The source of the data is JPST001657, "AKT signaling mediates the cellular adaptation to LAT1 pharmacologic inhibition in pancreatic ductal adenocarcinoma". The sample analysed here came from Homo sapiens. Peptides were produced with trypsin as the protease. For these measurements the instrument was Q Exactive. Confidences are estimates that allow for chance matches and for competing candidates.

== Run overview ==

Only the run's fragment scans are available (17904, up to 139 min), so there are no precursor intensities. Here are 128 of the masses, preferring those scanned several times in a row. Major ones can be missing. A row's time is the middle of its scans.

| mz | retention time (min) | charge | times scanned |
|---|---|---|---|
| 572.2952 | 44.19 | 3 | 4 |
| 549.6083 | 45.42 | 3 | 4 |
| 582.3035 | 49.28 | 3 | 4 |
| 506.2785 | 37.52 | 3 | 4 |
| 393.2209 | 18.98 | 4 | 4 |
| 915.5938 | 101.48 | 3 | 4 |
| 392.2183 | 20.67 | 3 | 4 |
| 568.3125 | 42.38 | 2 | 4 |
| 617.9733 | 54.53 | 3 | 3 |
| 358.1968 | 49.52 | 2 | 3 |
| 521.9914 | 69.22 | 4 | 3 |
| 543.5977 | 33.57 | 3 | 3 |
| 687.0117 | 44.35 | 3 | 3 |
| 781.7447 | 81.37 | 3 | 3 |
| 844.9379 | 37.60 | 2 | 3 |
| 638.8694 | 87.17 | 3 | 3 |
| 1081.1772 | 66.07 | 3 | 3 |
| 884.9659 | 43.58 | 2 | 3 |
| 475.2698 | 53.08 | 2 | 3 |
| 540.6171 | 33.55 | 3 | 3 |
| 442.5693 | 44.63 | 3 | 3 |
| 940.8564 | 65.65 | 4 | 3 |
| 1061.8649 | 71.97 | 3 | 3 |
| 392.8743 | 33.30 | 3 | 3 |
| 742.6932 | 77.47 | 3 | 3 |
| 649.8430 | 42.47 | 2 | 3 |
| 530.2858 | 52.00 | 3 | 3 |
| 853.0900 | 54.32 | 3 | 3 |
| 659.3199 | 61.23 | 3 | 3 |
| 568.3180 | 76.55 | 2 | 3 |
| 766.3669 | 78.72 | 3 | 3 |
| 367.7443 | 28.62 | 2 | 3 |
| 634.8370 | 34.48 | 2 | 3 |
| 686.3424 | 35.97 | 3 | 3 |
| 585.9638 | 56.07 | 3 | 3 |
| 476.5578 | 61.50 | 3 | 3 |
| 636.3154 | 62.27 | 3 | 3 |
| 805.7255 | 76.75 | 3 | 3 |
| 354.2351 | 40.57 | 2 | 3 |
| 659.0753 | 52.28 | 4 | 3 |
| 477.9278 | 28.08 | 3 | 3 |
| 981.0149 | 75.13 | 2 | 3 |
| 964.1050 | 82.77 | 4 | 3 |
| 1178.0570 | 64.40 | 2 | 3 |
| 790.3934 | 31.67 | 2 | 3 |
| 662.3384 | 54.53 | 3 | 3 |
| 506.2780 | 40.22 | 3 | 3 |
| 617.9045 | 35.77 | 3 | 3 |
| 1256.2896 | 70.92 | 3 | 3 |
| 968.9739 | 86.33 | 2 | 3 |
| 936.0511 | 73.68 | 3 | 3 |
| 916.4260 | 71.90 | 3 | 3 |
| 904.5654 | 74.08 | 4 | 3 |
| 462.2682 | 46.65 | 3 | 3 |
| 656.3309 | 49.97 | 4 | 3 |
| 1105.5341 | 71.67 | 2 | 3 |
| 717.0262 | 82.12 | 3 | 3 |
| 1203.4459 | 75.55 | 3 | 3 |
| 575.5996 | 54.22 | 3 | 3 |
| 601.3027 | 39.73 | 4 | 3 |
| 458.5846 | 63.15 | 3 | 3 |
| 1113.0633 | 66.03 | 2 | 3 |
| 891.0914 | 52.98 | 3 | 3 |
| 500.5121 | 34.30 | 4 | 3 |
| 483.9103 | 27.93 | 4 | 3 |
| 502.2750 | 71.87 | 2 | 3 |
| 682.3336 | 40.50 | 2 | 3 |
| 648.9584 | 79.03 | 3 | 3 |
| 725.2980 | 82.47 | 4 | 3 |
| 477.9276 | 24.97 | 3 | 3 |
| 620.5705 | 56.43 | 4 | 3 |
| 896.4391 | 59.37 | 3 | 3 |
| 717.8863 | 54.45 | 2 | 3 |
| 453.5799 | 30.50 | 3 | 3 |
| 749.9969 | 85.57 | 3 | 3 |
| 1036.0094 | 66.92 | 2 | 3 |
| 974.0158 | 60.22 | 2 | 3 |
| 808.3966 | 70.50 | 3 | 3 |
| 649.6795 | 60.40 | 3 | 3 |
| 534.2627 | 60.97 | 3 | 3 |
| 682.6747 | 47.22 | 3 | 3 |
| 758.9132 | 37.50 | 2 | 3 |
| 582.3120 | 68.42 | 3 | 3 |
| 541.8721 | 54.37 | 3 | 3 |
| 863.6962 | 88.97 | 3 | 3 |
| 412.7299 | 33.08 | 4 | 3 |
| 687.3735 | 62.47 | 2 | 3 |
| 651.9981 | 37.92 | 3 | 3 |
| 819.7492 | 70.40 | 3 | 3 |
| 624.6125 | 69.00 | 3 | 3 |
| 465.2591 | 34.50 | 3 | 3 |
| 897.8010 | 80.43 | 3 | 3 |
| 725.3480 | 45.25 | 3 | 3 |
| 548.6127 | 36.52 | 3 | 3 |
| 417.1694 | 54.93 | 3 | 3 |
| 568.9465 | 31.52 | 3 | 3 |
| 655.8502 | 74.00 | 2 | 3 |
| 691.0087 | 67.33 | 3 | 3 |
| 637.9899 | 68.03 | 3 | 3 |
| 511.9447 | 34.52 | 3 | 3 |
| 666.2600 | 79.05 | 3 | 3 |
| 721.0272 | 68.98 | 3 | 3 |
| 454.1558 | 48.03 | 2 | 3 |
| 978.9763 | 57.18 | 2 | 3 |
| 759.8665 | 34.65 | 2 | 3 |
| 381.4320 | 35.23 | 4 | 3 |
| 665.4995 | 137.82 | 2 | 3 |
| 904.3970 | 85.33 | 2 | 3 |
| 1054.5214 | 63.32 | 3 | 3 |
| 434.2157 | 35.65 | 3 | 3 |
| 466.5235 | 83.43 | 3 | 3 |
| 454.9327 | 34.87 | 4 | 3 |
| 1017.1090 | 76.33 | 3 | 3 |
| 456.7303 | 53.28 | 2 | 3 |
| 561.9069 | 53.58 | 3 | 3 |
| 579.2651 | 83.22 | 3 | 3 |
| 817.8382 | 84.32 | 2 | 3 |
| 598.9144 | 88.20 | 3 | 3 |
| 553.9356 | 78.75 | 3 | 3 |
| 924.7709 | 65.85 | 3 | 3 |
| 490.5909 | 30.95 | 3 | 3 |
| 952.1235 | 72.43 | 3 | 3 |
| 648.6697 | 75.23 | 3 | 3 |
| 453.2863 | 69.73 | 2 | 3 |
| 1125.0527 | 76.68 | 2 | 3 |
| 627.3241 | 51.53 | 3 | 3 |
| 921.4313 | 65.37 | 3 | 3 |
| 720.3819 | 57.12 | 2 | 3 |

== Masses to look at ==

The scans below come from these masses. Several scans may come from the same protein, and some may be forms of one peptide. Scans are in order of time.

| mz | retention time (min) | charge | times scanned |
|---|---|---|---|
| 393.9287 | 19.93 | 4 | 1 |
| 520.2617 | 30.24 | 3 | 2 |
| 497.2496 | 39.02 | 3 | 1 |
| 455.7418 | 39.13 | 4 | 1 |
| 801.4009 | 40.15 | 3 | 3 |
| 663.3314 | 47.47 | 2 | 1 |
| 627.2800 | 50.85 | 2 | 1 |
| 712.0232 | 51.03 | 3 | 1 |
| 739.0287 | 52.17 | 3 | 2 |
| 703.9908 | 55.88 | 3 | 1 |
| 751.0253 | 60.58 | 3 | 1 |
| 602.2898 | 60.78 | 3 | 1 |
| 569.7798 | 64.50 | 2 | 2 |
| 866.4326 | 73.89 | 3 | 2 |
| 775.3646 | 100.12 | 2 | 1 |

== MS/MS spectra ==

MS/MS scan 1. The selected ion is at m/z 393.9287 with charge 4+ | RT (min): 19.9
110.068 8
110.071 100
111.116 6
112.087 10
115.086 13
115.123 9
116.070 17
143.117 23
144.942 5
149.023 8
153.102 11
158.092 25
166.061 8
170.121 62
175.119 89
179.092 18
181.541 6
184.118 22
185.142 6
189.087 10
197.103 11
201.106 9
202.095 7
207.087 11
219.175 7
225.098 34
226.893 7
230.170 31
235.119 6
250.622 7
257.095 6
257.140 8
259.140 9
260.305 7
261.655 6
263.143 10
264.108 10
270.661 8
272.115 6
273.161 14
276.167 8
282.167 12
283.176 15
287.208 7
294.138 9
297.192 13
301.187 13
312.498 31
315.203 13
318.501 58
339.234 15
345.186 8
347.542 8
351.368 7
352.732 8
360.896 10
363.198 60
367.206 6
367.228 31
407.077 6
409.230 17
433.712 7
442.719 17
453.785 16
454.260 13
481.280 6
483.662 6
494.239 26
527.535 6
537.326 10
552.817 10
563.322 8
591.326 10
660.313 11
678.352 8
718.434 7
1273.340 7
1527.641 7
Peak annotations:
m/z 175.119: y1+
m/z 276.167: y2+
m/z 363.198: y3+
m/z 494.239: y4+
m/z 367.228: b1+
m/z 184.118: b1++
m/z 454.260: b2+
m/z 591.326: b3+
m/z 678.352: b4+
m/z 158.092: y1-NH3+
m/z 259.140: y2-NH3+
m/z 345.186: y3-H2O+
m/z 660.313: y6-H3PO4+
m/z 442.719: b6-H3PO4++
m/z 339.234: a1+
m/z 563.322: a3+
m/z 110.071: H immonium
m/z 112.087: R-NH3 immonium
m/z 230.170: intact tag
Peptide candidates:
1) [TMT6plex]-HSHSHS[Phospho]PMSTR (prob. 95%)

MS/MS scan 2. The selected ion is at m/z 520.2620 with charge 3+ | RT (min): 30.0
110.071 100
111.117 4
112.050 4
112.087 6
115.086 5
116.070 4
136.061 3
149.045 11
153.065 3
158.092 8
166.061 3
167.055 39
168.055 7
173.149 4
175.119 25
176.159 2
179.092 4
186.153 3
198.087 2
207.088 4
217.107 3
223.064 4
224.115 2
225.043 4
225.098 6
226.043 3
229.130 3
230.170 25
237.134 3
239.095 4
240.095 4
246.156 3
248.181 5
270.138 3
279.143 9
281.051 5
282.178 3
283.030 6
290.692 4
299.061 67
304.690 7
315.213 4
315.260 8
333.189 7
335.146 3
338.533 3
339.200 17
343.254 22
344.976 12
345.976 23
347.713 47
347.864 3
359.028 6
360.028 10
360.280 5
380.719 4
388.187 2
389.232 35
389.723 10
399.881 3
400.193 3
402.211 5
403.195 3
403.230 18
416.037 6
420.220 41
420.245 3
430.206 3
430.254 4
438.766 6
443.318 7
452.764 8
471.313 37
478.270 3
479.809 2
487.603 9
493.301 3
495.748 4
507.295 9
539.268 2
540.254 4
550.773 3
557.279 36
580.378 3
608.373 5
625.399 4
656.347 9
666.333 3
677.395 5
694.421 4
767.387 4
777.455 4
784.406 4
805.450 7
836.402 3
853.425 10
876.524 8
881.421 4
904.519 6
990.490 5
Peak annotations:
m/z 175.119: y1+
m/z 246.156: y2+
m/z 333.189: y3+
m/z 420.220: y4+
m/z 557.279: y5+
m/z 279.143: y5++
m/z 656.347: y6+
m/z 784.406: y7+
m/z 343.254: b1+
m/z 471.313: b2+
m/z 608.373: b3+
m/z 304.690: b3++
m/z 388.187: b4++
m/z 158.092: y1-NH3+
m/z 229.130: y2-NH3+
m/z 402.211: y4-H2O+
m/z 403.195: y4-NH3+
m/z 539.268: y5-H2O+
m/z 540.254: y5-NH3+
m/z 270.138: y5-H2O++
m/z 853.425: y8-H3PO4+
m/z 990.490: y9-H3PO4+
m/z 495.748: y9-H3PO4++
m/z 677.395: b4-H3PO4+
m/z 339.200: b4-H3PO4++
m/z 805.450: b5-H3PO4+
m/z 403.230: b5-H3PO4++
m/z 904.519: b6-H3PO4+
m/z 452.764: b6-H3PO4++
m/z 315.260: a1+
m/z 443.318: a2+
m/z 580.378: a3+
m/z 487.603: precursor-H3PO4+++
m/z 207.088: HS-H2O internal
m/z 225.098: HS internal
m/z 237.134: VH internal
m/z 110.071: H immonium
m/z 112.087: R-NH3 immonium
m/z 230.170: intact tag
Peptide candidates:
1) [TMT6plex]-LQHS[Phospho]QVHSSAR (prob. 99%)

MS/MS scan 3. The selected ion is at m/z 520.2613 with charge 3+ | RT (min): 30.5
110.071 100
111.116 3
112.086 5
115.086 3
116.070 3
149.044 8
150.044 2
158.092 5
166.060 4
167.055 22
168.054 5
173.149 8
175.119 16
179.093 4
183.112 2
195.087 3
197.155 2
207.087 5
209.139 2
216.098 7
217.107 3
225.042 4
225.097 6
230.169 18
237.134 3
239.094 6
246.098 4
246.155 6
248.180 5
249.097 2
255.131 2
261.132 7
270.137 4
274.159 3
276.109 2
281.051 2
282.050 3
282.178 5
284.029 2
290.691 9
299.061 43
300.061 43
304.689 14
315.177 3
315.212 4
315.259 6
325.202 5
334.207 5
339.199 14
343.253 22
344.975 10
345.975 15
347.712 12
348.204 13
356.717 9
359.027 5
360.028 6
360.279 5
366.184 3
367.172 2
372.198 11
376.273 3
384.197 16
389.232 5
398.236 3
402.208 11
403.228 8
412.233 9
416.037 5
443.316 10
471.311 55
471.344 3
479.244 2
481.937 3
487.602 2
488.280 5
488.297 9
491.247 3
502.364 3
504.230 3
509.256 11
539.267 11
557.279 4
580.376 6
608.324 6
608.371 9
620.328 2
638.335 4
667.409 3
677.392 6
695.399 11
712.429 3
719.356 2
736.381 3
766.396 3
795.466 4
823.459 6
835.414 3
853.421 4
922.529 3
The same precursor as scan 2. A modification may sit on another residue here, which would move the fragments between the two sites. The peaks in common include that scan's b1+, b2+, b3+, b3++, y1+ and y2+.
Peak annotations:
m/z 175.119: y1+
m/z 246.155: y2+
m/z 343.253: b1+
m/z 471.311: b2+
m/z 608.371: b3+
m/z 304.689: b3++
m/z 695.399: b4+
m/z 348.204: b4++
m/z 823.459: b5+
m/z 412.233: b5++
m/z 922.529: b6+
m/z 158.092: y1-NH3+
m/z 315.177: y3-H2O+
m/z 402.208: y4-H3PO4+
m/z 539.267: y5-H3PO4+
m/z 270.137: y5-H3PO4++
m/z 638.335: y6-H3PO4+
m/z 766.396: y7-H3PO4+
m/z 853.421: y8-H3PO4+
m/z 677.392: b4-H2O+
m/z 339.199: b4-H2O++
m/z 403.228: b5-H2O++
m/z 608.324: b9-H3PO4++
m/z 315.259: a1+
m/z 443.316: a2+
m/z 580.376: a3+
m/z 667.409: a4+
m/z 795.466: a5+
m/z 487.602: precursor-H3PO4+++
m/z 207.087: HS-H2O internal
m/z 209.139: VH-CO internal
m/z 216.098: SQ internal
m/z 225.097: HS internal
m/z 237.134: VH internal
m/z 110.071: H immonium
m/z 112.086: R-NH3 immonium
m/z 230.169: intact tag
Peptide candidates:
1) [TMT6plex]-LQHSQVHS[Phospho]SAR (prob. 75%)
2) [TMT6plex]-LQHSQVHSS[Phospho]AR (prob. 25%)

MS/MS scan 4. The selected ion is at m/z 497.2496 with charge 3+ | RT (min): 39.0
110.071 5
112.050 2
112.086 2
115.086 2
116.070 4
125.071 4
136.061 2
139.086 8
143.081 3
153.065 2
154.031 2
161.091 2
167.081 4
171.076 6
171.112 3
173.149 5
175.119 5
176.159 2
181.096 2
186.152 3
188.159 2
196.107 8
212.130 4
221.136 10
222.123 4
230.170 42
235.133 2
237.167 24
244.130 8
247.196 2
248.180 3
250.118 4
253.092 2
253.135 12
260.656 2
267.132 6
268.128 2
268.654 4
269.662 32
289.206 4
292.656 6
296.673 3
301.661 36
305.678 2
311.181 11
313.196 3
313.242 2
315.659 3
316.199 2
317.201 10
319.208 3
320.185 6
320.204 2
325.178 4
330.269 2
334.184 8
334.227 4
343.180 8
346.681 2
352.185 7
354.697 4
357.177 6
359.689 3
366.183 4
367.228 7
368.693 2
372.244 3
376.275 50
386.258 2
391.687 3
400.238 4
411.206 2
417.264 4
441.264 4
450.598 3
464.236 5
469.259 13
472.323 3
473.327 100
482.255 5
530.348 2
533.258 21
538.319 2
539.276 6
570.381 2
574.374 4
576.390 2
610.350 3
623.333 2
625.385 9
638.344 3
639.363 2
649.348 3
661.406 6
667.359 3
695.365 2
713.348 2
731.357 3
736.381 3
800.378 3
Peak annotations:
m/z 376.275: y1+
m/z 473.327: y2+
m/z 237.167: y2++
m/z 574.374: y3+
m/z 661.406: y4+
m/z 317.201: b1+
m/z 464.236: b2+
m/z 400.238: b2-CH4SO+
m/z 533.258: b3-H3PO4+
m/z 731.357: b5-H3PO4+
m/z 289.206: a1+
m/z 230.170: intact tag
Peptide candidates:
1) [TMT6plex]-SM[Oxidation]S[Phospho]PTSTPK[TMT6plex] (prob. 99%)

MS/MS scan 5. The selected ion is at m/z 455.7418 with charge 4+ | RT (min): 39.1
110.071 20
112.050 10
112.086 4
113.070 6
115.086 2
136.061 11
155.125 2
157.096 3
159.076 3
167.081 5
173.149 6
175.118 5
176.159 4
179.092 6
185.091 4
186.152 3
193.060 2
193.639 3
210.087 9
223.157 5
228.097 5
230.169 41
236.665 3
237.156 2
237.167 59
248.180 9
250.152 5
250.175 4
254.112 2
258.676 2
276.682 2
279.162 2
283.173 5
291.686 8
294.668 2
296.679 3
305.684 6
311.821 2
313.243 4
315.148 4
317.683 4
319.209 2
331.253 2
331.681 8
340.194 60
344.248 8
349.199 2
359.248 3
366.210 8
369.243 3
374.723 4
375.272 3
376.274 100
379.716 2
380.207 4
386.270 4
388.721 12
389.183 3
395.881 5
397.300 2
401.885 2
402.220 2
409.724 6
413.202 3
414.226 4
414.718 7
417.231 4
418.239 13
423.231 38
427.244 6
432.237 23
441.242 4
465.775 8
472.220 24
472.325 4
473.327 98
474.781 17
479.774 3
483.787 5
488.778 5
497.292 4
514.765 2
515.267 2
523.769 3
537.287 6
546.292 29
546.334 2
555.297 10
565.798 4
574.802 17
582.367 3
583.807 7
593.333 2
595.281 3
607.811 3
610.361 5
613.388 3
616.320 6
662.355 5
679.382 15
Peak annotations:
m/z 376.274: y1+
m/z 473.327: y2+
m/z 237.167: y2++
m/z 386.270: b1+
m/z 193.639: b1++
m/z 237.156: b2++
m/z 610.361: b3+
m/z 305.684: b3++
m/z 389.183: b4++
m/z 595.281: b8++
m/z 359.248: y1-NH3+
m/z 613.388: y4-H2O+
m/z 593.333: b3-NH3+
m/z 296.679: b3-H2O++
m/z 679.382: b4-H3PO4+
m/z 340.194: b4-H3PO4++
m/z 388.721: b5-H3PO4++
m/z 432.237: b6-H3PO4++
m/z 472.220: b6-H2O++
m/z 488.778: b7-H3PO4++
m/z 546.292: b8-H3PO4++
m/z 574.802: b9-H3PO4++
m/z 582.367: a3+
m/z 157.096: PS-CO internal
m/z 159.076: GT internal
m/z 167.081: PS-H2O internal
m/z 185.091: PS internal
m/z 413.202: PSID internal
m/z 110.071: H immonium
m/z 112.086: R-NH3 immonium
m/z 230.169: intact tag
Peptide candidates:
1) [TMT6plex]-RSHS[Phospho]PSIDGTPK[TMT6plex] (prob. 98%)

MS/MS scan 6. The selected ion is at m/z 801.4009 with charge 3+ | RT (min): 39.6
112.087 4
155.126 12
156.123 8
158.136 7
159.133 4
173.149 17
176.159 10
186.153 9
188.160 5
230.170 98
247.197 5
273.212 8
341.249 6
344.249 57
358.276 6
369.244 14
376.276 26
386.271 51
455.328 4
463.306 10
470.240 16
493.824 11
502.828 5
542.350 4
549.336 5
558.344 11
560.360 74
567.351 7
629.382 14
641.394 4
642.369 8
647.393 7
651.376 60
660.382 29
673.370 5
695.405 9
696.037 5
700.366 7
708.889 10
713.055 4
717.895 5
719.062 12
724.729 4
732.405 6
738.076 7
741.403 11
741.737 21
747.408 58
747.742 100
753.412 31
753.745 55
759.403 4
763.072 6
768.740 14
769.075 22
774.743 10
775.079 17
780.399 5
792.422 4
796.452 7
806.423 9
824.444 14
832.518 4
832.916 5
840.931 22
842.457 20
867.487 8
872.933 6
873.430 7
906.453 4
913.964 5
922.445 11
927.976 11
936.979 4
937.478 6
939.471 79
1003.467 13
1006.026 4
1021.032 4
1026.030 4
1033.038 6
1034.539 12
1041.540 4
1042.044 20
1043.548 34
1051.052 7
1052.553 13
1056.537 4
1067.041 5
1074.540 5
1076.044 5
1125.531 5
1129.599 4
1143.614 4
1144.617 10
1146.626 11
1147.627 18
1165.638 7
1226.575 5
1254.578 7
Peak annotations:
m/z 376.276: y1+
m/z 463.306: y2+
m/z 560.360: y3+
m/z 700.366: y8++
m/z 386.271: b1+
m/z 759.403: b4+
m/z 1003.467: b6+
m/z 542.350: y3-H2O+
m/z 629.382: y4-H3PO4+
m/z 493.824: y5-H3PO4++
m/z 558.344: y6-H3PO4++
m/z 651.376: y8-H3PO4++
m/z 708.889: y9-H3PO4++
m/z 695.405: b4-CH4SO+
m/z 824.444: b5-CH4SO+
m/z 939.471: b6-CH4SO+
m/z 1125.531: b8-CH4SO+
m/z 1254.578: b9-CH4SO+
m/z 872.933: b11-H3PO4++
m/z 358.276: a1+
m/z 455.328: a2+
m/z 768.740: precursor-H3PO4+++
m/z 673.370: GEEK[TMT6plex] internal
m/z 112.087: R-NH3 immonium
m/z 230.170: intact tag
m/z 769.075: precursor-H3PO4+++ isotope
m/z 873.430: b11-H3PO4++ isotope
Peptide candidates:
1) [TMT6plex]-RPM[Oxidation]EEDGEEK[TMT6plex]S[Phospho]PSK[TMT6plex] (prob. 99%)

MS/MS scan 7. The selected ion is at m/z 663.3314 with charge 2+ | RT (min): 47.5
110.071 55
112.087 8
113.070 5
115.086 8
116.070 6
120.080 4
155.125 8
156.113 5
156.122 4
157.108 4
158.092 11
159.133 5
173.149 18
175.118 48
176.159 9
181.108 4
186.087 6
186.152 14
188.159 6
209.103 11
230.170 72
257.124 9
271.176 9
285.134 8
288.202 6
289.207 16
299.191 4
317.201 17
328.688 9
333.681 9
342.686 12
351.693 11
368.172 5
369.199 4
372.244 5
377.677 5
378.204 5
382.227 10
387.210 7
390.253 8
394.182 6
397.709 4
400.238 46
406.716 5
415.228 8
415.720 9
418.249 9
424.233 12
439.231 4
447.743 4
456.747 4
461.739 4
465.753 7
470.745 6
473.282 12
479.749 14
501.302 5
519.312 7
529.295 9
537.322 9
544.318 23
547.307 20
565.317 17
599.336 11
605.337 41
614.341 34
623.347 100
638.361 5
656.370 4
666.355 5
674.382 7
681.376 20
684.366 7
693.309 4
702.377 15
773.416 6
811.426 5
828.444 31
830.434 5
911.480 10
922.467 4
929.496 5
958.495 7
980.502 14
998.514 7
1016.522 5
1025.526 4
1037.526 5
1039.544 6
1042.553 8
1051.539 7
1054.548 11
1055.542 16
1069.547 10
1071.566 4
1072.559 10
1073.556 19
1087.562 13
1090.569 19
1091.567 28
Peak annotations:
m/z 175.118: y1+
m/z 288.202: y2+
m/z 473.282: y4+
m/z 544.318: y5+
m/z 681.376: y6+
m/z 828.444: y7+
m/z 317.201: b1+
m/z 157.108: y1-H2O+
m/z 158.092: y1-NH3+
m/z 271.176: y2-NH3+
m/z 811.426: y7-NH3+
m/z 911.480: y8-H3PO4+
m/z 400.238: b2-H3PO4+
m/z 547.307: b3-H3PO4+
m/z 684.366: b4-H3PO4+
m/z 342.686: b4-H3PO4++
m/z 378.204: b5-H3PO4++
m/z 406.716: b6-H3PO4++
m/z 470.745: b7-H3PO4++
m/z 289.207: a1+
m/z 614.341: precursor-H3PO4++
m/z 257.124: AGQ internal
m/z 394.182: HAGQ internal
m/z 110.071: H immonium
m/z 112.087: R-NH3 immonium
m/z 120.080: F immonium
m/z 230.170: intact tag
Peptide candidates:
1) [TMT6plex]-ST[Phospho]FHAGQLR (prob. 80%)
2) [TMT6plex]-S[Phospho]TFHAGQLR (prob. 20%)

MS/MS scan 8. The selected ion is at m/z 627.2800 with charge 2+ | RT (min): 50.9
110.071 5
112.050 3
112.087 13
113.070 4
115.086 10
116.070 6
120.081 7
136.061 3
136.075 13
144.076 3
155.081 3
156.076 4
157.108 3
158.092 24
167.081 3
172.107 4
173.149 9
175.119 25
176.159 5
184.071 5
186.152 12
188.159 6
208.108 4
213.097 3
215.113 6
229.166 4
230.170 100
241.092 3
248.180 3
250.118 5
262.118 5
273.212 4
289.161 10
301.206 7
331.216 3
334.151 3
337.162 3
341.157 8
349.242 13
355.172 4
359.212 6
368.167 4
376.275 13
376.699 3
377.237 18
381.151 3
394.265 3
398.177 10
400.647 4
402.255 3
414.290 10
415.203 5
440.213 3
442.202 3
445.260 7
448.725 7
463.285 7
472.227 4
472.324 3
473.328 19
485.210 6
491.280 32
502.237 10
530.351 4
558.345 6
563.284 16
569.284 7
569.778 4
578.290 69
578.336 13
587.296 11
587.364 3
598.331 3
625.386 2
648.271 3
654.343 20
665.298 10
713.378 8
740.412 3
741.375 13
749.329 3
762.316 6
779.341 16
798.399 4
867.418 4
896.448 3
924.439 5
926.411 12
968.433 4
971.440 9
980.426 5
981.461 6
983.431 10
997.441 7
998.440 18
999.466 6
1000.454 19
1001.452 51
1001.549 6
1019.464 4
Peak annotations:
m/z 175.119: y1+
m/z 289.161: y3+
m/z 377.237: b1+
m/z 491.280: b2+
m/z 654.343: b3+
m/z 741.375: b4+
m/z 798.399: b5+
m/z 157.108: y1-H2O+
m/z 158.092: y1-NH3+
m/z 215.113: y2-NH3+
m/z 415.203: y5-H3PO4+
m/z 208.108: y5-H3PO4++
m/z 502.237: y6-H3PO4+
m/z 665.298: y7-H3PO4+
m/z 779.341: y8-H3PO4+
m/z 867.418: b6-H3PO4+
m/z 924.439: b7-H3PO4+
m/z 981.461: b8-H3PO4+
m/z 349.242: a1+
m/z 463.285: a2+
m/z 713.378: a4+
m/z 578.290: precursor-H3PO4++
m/z 112.087: R-NH3 immonium
m/z 120.081: F immonium
m/z 136.075: Y immonium
m/z 230.170: intact tag
Peptide candidates:
1) [TMT6plex]-FNYSGS[Phospho]GGR (prob. 99%)

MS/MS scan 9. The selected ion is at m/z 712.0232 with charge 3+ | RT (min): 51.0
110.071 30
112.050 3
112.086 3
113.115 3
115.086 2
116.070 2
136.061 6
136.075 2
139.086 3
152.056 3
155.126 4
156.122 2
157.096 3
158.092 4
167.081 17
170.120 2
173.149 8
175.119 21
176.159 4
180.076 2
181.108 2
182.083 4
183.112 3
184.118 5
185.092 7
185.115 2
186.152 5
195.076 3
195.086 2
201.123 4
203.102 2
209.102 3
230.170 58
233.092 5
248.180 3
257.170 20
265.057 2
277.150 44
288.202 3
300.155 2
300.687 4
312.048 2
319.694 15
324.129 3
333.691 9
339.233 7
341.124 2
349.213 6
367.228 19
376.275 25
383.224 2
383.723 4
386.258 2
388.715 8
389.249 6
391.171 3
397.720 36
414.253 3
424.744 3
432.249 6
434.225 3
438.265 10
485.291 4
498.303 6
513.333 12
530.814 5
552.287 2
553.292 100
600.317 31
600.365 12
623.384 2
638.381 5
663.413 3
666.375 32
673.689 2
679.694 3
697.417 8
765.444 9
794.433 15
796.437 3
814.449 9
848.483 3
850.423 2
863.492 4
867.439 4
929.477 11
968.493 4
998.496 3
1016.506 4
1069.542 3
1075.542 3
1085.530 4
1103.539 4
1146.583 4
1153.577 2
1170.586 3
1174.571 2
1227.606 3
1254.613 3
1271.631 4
Peak annotations:
m/z 376.275: y1+
m/z 513.333: y2+
m/z 257.170: y2++
m/z 600.365: y3+
m/z 300.687: y3++
m/z 697.417: y4+
m/z 349.213: y4++
m/z 414.253: b2+
m/z 485.291: b3+
m/z 600.317: b4+
m/z 814.449: b6+
m/z 383.723: y5-H3PO4++
m/z 863.492: y6-H3PO4+
m/z 432.249: y6-H3PO4++
m/z 796.437: b6-H2O+
m/z 998.496: b8-NH3+
m/z 1085.530: b9-NH3+
m/z 386.258: a2+
m/z 300.155: ADL internal
m/z 110.071: H immonium
m/z 230.170: intact tag
Peptide candidates:
1) [TMT6plex]-PSADLTNSSAPS[Phospho]PSHK[TMT6plex] (prob. 99%)

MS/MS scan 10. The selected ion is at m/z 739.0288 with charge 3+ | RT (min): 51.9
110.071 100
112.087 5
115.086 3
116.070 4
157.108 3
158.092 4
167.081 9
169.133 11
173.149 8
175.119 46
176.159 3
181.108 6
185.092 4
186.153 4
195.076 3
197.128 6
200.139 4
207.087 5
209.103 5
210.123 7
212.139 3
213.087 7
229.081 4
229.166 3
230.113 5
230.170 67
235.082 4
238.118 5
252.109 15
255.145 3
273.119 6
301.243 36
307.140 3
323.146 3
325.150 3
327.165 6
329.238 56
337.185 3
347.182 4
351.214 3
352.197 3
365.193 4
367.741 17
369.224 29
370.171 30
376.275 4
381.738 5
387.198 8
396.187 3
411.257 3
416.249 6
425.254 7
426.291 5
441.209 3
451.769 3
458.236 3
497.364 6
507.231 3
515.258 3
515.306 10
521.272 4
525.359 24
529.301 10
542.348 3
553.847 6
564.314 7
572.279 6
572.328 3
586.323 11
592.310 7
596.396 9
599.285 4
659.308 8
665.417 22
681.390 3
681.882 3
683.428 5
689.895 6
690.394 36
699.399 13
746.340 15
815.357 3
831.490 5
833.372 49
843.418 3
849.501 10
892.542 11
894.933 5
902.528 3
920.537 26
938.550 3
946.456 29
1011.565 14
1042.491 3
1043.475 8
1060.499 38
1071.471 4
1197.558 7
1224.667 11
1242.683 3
Peak annotations:
m/z 175.119: y1+
m/z 387.198: y3+
m/z 458.236: y4+
m/z 515.258: y5+
m/z 572.279: y6+
m/z 659.308: y7+
m/z 746.340: y8+
m/z 833.372: y9+
m/z 946.456: y10+
m/z 1060.499: y11+
m/z 1197.558: y12+
m/z 599.285: y12++
m/z 329.238: b1+
m/z 426.291: b2+
m/z 525.359: b3+
m/z 596.396: b4+
m/z 157.108: y1-H2O+
m/z 158.092: y1-NH3+
m/z 273.119: y2-NH3+
m/z 370.171: y3-NH3+
m/z 441.209: y4-NH3+
m/z 815.357: y9-H2O+
m/z 1042.491: y11-H2O+
m/z 1043.475: y11-NH3+
m/z 894.933: y19-H3PO4++
m/z 665.417: b5-H3PO4+
m/z 849.501: b7-H3PO4+
m/z 920.537: b8-H3PO4+
m/z 529.301: b9-H3PO4++
m/z 586.323: b10-H3PO4++
m/z 301.243: a1+
m/z 497.364: a3+
m/z 167.081: PS-H2O internal
m/z 169.133: PV-CO internal
m/z 181.108: AH-CO internal
m/z 185.092: PS internal
m/z 197.128: PV internal
m/z 209.103: AH internal
m/z 213.087: PD internal
m/z 252.109: HN internal
m/z 323.146: AHN internal
m/z 365.193: HNI internal
m/z 507.231: PSAHN internal
m/z 110.071: H immonium
m/z 112.087: R-NH3 immonium
m/z 230.170: intact tag
Peptide candidates:
1) [TMT6plex]-VPVAS[Phospho]PSAHNISSSGGAPDR (prob. 60%)
2) [TMT6plex]-VPVASPS[Phospho]AHNISSSGGAPDR (prob. 35%)

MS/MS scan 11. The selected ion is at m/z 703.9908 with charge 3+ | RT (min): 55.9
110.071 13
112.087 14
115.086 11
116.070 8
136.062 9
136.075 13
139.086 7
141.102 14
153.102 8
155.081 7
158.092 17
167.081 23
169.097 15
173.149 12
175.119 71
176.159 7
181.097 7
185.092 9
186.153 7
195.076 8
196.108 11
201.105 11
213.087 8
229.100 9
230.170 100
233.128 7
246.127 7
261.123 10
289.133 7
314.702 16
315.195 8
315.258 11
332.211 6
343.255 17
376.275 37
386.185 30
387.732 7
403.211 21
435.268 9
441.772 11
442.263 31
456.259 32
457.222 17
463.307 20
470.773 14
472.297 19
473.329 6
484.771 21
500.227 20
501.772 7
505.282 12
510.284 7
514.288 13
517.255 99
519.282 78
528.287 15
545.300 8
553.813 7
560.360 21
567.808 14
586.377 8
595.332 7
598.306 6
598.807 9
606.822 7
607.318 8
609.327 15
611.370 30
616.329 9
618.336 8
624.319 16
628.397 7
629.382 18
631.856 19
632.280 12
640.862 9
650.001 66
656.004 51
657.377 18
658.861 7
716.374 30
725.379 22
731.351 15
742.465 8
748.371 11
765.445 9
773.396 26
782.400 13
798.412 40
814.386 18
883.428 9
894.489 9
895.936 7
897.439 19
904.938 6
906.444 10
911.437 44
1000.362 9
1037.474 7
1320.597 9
Peak annotations:
m/z 175.119: y1+
m/z 403.211: y3+
m/z 517.255: y4+
m/z 632.280: y5+
m/z 731.351: y6+
m/z 343.255: b1+
m/z 472.297: b2+
m/z 628.397: b3+
m/z 314.702: b3++
m/z 456.259: b6++
m/z 484.771: b7++
m/z 158.092: y1-NH3+
m/z 289.133: y2-NH3+
m/z 386.185: y3-NH3+
m/z 500.227: y4-NH3+
m/z 814.386: y7-CH4SO+
m/z 911.437: y8-CH4SO+
m/z 611.370: b3-NH3+
m/z 765.445: b5-NH3+
m/z 894.489: b6-NH3+
m/z 519.282: b8-H3PO4++
m/z 567.808: b9-H3PO4++
m/z 748.371: b12-H3PO4++
m/z 315.258: a1+
m/z 112.087: R-NH3 immonium
m/z 230.170: intact tag
Peptide candidates:
1) [TMT6plex]-IERPGEGS[Phospho]PM[Oxidation]VDNPMR (prob. 99%)

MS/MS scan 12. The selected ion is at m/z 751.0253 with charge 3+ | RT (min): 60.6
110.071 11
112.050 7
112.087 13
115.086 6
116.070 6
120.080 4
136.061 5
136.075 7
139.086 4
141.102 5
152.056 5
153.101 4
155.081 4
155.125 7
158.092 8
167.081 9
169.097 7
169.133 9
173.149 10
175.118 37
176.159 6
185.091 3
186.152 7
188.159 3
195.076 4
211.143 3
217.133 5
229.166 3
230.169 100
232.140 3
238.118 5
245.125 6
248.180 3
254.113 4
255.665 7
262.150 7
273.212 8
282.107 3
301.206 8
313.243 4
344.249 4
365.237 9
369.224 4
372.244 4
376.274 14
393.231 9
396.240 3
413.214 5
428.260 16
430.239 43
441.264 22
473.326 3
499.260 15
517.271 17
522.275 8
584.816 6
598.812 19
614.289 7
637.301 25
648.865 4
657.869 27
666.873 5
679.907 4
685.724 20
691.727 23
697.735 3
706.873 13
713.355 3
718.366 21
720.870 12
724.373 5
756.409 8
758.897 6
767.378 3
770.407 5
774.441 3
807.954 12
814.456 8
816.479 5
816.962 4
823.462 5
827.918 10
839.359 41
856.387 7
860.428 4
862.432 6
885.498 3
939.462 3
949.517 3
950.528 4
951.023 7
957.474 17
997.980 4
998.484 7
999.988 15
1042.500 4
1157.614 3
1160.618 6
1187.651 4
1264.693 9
Peak annotations:
m/z 175.118: y1+
m/z 262.150: y2+
m/z 430.239: y4+
m/z 393.231: b1+
m/z 522.275: b2+
m/z 637.301: b3+
m/z 839.359: b5+
m/z 598.812: b6++
m/z 720.870: b8++
m/z 770.407: b9++
m/z 827.918: b10++
m/z 158.092: y1-NH3+
m/z 245.125: y2-NH3+
m/z 413.214: y4-NH3+
m/z 499.260: y5-H3PO4+
m/z 614.289: y6-H3PO4+
m/z 713.355: y7-H3PO4+
m/z 860.428: y8-H3PO4+
m/z 957.474: y9-H3PO4+
m/z 657.869: y10-H3PO4++
m/z 758.897: y12-H3PO4++
m/z 856.387: y13-H2O++
m/z 862.432: b11-H3PO4++
m/z 365.237: a1+
m/z 718.366: precursor-H3PO4+++
m/z 112.087: R-NH3 immonium
m/z 120.080: F immonium
m/z 136.075: Y immonium
m/z 230.169: intact tag
Peptide candidates:
1) [TMT6plex]-YEDSDK[TMT6plex]PFVDS[Phospho]PASR (prob. 99%)

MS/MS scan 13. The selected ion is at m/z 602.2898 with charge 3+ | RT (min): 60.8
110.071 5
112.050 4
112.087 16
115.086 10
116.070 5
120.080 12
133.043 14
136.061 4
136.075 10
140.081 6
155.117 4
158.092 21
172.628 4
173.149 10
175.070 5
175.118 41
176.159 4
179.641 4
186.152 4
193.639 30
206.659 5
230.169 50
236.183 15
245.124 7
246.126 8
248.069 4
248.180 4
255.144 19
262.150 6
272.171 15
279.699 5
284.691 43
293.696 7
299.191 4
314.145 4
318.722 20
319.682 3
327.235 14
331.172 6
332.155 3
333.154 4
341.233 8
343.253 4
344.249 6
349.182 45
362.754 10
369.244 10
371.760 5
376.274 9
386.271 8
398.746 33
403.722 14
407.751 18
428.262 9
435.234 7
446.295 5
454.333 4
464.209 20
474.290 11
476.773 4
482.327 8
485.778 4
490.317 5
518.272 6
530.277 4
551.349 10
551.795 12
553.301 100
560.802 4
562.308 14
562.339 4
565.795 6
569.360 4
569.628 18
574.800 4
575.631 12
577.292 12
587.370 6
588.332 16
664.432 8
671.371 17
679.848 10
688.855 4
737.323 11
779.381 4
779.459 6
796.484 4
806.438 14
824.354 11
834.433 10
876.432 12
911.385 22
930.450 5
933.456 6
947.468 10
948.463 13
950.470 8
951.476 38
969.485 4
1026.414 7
Peak annotations:
m/z 175.118: y1+
m/z 262.150: y2+
m/z 349.182: y3+
m/z 464.209: y4+
m/z 577.292: y5+
m/z 737.323: y6+
m/z 824.354: y7+
m/z 911.385: y8+
m/z 1026.414: y9+
m/z 386.271: b1+
m/z 193.639: b1++
m/z 158.092: y1-NH3+
m/z 245.124: y2-NH3+
m/z 331.172: y3-H2O+
m/z 332.155: y3-NH3+
m/z 482.327: b2-NH3+
m/z 284.691: b3-H3PO4++
m/z 341.233: b4-H3PO4++
m/z 796.484: b5-H3PO4+
m/z 398.746: b5-H3PO4++
m/z 485.778: b7-H3PO4++
m/z 565.795: b8-H3PO4++
m/z 679.848: b10-H3PO4++
m/z 569.628: precursor-H3PO4+++
m/z 112.087: R-NH3 immonium
m/z 133.043: C(cam) immonium
m/z 230.169: intact tag
Peptide candidates:
1) [TMT6plex]-RLS[Phospho]LDSSC[Carbamidomethyl]LDSSR (prob. 99%)

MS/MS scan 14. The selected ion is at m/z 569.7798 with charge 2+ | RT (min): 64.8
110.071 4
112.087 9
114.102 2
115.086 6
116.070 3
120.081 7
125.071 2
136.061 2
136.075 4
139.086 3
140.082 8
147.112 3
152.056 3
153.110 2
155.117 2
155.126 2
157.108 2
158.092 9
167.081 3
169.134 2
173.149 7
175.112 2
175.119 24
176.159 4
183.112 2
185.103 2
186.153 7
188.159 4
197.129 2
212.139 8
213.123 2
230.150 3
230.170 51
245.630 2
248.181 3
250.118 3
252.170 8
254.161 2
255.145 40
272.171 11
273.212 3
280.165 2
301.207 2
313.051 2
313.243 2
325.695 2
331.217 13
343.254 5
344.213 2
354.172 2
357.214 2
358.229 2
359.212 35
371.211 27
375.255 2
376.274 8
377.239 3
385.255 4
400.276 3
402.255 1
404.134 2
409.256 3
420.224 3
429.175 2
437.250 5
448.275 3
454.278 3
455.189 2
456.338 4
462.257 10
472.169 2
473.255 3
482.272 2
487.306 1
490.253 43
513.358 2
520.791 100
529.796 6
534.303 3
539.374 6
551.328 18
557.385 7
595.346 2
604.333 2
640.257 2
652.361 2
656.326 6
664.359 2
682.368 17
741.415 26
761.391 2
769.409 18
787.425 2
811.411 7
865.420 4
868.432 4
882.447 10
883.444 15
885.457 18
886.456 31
Peak annotations:
m/z 175.119: y1+
m/z 272.171: y2+
m/z 385.255: y3+
m/z 359.212: b1+
m/z 490.253: b2+
m/z 157.108: y1-H2O+
m/z 158.092: y1-NH3+
m/z 254.161: y2-H2O+
m/z 255.145: y2-NH3+
m/z 454.278: y4-H3PO4+
m/z 551.328: y5-H3PO4+
m/z 682.368: y6-H3PO4+
m/z 656.326: b4-H3PO4+
m/z 769.409: b5-H3PO4+
m/z 331.217: a1+
m/z 462.257: a2+
m/z 520.791: precursor-H3PO4++
m/z 112.087: R-NH3 immonium
m/z 230.170: intact tag
Peptide candidates:
1) [TMT6plex]-EMPS[Phospho]LPR (prob. 99%)

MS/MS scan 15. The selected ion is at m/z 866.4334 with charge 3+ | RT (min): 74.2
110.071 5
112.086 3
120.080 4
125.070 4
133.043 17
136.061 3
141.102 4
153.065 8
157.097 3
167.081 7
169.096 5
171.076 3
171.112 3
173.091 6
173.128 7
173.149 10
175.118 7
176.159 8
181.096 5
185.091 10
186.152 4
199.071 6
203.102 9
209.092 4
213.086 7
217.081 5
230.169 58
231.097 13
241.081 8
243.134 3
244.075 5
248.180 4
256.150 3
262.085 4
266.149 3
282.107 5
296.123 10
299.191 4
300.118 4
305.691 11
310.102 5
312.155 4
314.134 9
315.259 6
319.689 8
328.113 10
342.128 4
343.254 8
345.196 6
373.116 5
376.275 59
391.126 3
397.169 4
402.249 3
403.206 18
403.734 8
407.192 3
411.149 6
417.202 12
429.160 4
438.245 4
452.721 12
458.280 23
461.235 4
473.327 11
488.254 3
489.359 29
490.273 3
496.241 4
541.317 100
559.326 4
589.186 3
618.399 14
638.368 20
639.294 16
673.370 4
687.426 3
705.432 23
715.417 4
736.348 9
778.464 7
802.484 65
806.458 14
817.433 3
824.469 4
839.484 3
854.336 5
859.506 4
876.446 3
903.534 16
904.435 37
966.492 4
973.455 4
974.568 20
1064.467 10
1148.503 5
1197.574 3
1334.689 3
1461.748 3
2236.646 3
Peak annotations:
m/z 376.275: y1+
m/z 489.359: y2+
m/z 618.399: y3+
m/z 705.432: y4+
m/z 802.484: y5+
m/z 903.534: y6+
m/z 974.568: y7+
m/z 343.254: b1+
m/z 458.280: b2+
m/z 639.294: b3+
m/z 736.348: b4+
m/z 904.435: b6+
m/z 1064.467: b7+
m/z 687.426: y4-H2O+
m/z 541.317: b3-H3PO4+
m/z 638.368: b4-H3PO4+
m/z 806.458: b6-H3PO4+
m/z 966.492: b7-H3PO4+
m/z 315.259: a1+
m/z 876.446: a6+
m/z 141.102: PA-CO internal
m/z 157.097: PS-CO internal
m/z 167.081: PS-H2O internal
m/z 169.096: PA internal
m/z 173.091: AT internal
m/z 185.091: PS internal
m/z 199.071: ES-H2O internal
m/z 203.102: TE-CO internal
m/z 213.086: TE-H2O internal
m/z 217.081: ES internal
m/z 231.097: TE internal
m/z 243.134: EI internal
m/z 244.075: C[Carbamidomethyl]T-H2O internal
m/z 262.085: C[Carbamidomethyl]T internal
m/z 266.149: PPA internal
m/z 296.123: PSE-H2O internal
m/z 314.134: PSE internal
m/z 373.116: C[Carbamidomethyl]TE-H2O internal
m/z 391.126: C[Carbamidomethyl]TE internal
m/z 133.043: C(cam) immonium
m/z 230.169: intact tag
Peptide candidates:
1) [TMT6plex]-IDT[Phospho]PPAC[Carbamidomethyl]TEESIATPSEIK[TMT6plex] (prob. 99%)

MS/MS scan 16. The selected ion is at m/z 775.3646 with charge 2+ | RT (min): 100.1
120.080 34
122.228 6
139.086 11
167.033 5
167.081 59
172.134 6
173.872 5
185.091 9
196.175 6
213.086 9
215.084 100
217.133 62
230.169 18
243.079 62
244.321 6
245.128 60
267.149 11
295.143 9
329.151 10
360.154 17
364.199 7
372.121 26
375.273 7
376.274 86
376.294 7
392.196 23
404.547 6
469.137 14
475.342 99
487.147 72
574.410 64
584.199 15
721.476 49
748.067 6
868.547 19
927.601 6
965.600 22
Peak annotations:
m/z 376.274: y1+
m/z 475.342: y2+
m/z 574.410: y3+
m/z 721.476: y4+
m/z 868.547: y5+
m/z 965.600: y6+
m/z 243.079: b2-H3PO4+
m/z 372.121: b3-H3PO4+
m/z 487.147: b4-H3PO4+
m/z 584.199: b5-H3PO4+
m/z 185.091: DP-CO internal
m/z 213.086: DP internal
m/z 217.133: PF-CO internal
m/z 245.128: PF internal
m/z 267.149: FF-CO internal
m/z 295.143: FF internal
m/z 360.154: DPF internal
m/z 392.196: PFF internal
m/z 120.080: F immonium
m/z 230.169: intact tag
Peptide candidates:
1) [Acetyl]-S[Phospho]MEDPFFVVK[TMT6plex] (prob. 99%)

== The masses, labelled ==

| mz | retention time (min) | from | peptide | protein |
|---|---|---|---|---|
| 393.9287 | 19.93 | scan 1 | [TMT6plex]-HSHSHS[Phospho]PMSTR | TRA2B |
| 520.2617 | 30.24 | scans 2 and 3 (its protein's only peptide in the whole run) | [TMT6plex]-LQHS[Phospho]QVHSSAR | SPRY2 (rests on one peptide) |
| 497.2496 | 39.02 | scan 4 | [TMT6plex]-SM[Oxidation]S[Phospho]PTSTPK[TMT6plex] | PCF11 |
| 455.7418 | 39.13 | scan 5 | [TMT6plex]-RSHS[Phospho]PSIDGTPK[TMT6plex] | PAPOLG |
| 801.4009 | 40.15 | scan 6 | [TMT6plex]-RPM[Oxidation]EEDGEEK[TMT6plex]S[Phospho]PSK[TMT6plex] | ILF3 |
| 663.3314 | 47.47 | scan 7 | [TMT6plex]-ST[Phospho]FHAGQLR (site uncertain) | MARK2 |
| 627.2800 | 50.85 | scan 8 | [TMT6plex]-FNYSGS[Phospho]GGR | ILF3 |
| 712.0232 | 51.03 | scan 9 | [TMT6plex]-PSADLTNSSAPS[Phospho]PSHK[TMT6plex] | MARK2 |
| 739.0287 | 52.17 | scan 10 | [TMT6plex]-VPVAS[Phospho]PSAHNISSSGGAPDR (site uncertain) | MARK2 |
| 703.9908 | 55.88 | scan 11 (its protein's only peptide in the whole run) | [TMT6plex]-IERPGEGS[Phospho]PM[Oxidation]VDNPMR | UHRF1 (rests on one peptide) |
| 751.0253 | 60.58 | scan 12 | [TMT6plex]-YEDSDK[TMT6plex]PFVDS[Phospho]PASR | PCF11 |
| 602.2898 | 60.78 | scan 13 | [TMT6plex]-RLS[Phospho]LDSSC[Carbamidomethyl]LDSSR | PAPOLG |
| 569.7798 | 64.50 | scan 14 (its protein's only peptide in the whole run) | [TMT6plex]-EMPS[Phospho]LPR | PLD1 (or a close relative) (rests on one peptide) |
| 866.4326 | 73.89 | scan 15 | [TMT6plex]-IDT[Phospho]PPAC[Carbamidomethyl]TEESIATPSEIK[TMT6plex] | PCF11 |
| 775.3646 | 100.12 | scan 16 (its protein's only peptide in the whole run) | [Acetyl]-S[Phospho]MEDPFFVVK[TMT6plex] | STX6 (rests on one peptide) |

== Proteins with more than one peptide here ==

- Scans 4, 12 and 15: 3 peptides of Pre-mRNA cleavage complex 2 protein Pcf11 (PCF11, O94913). These scans cover residues 509-517, 718-732 and 1528-1546 of its 1555 residues.
- Scans 5 and 13: 2 peptides of Poly(A) polymerase gamma (PAPOLG, Q9BWT3). These scans cover residues 523-535 and 645-656 of its 736 residues.
- Scans 6 and 8: 2 peptides of Interleukin enhancer-binding factor 3 (ILF3, Q12906). These scans cover residues 372-385 and 807-815 of its 894 residues.
- Scans 7, 9 and 10: 3 peptides of Serine/threonine-protein kinase MARK2 (MARK2, Q7KZI7). These scans cover residues 379-394, 565-584 and 595-603 of its 788 residues.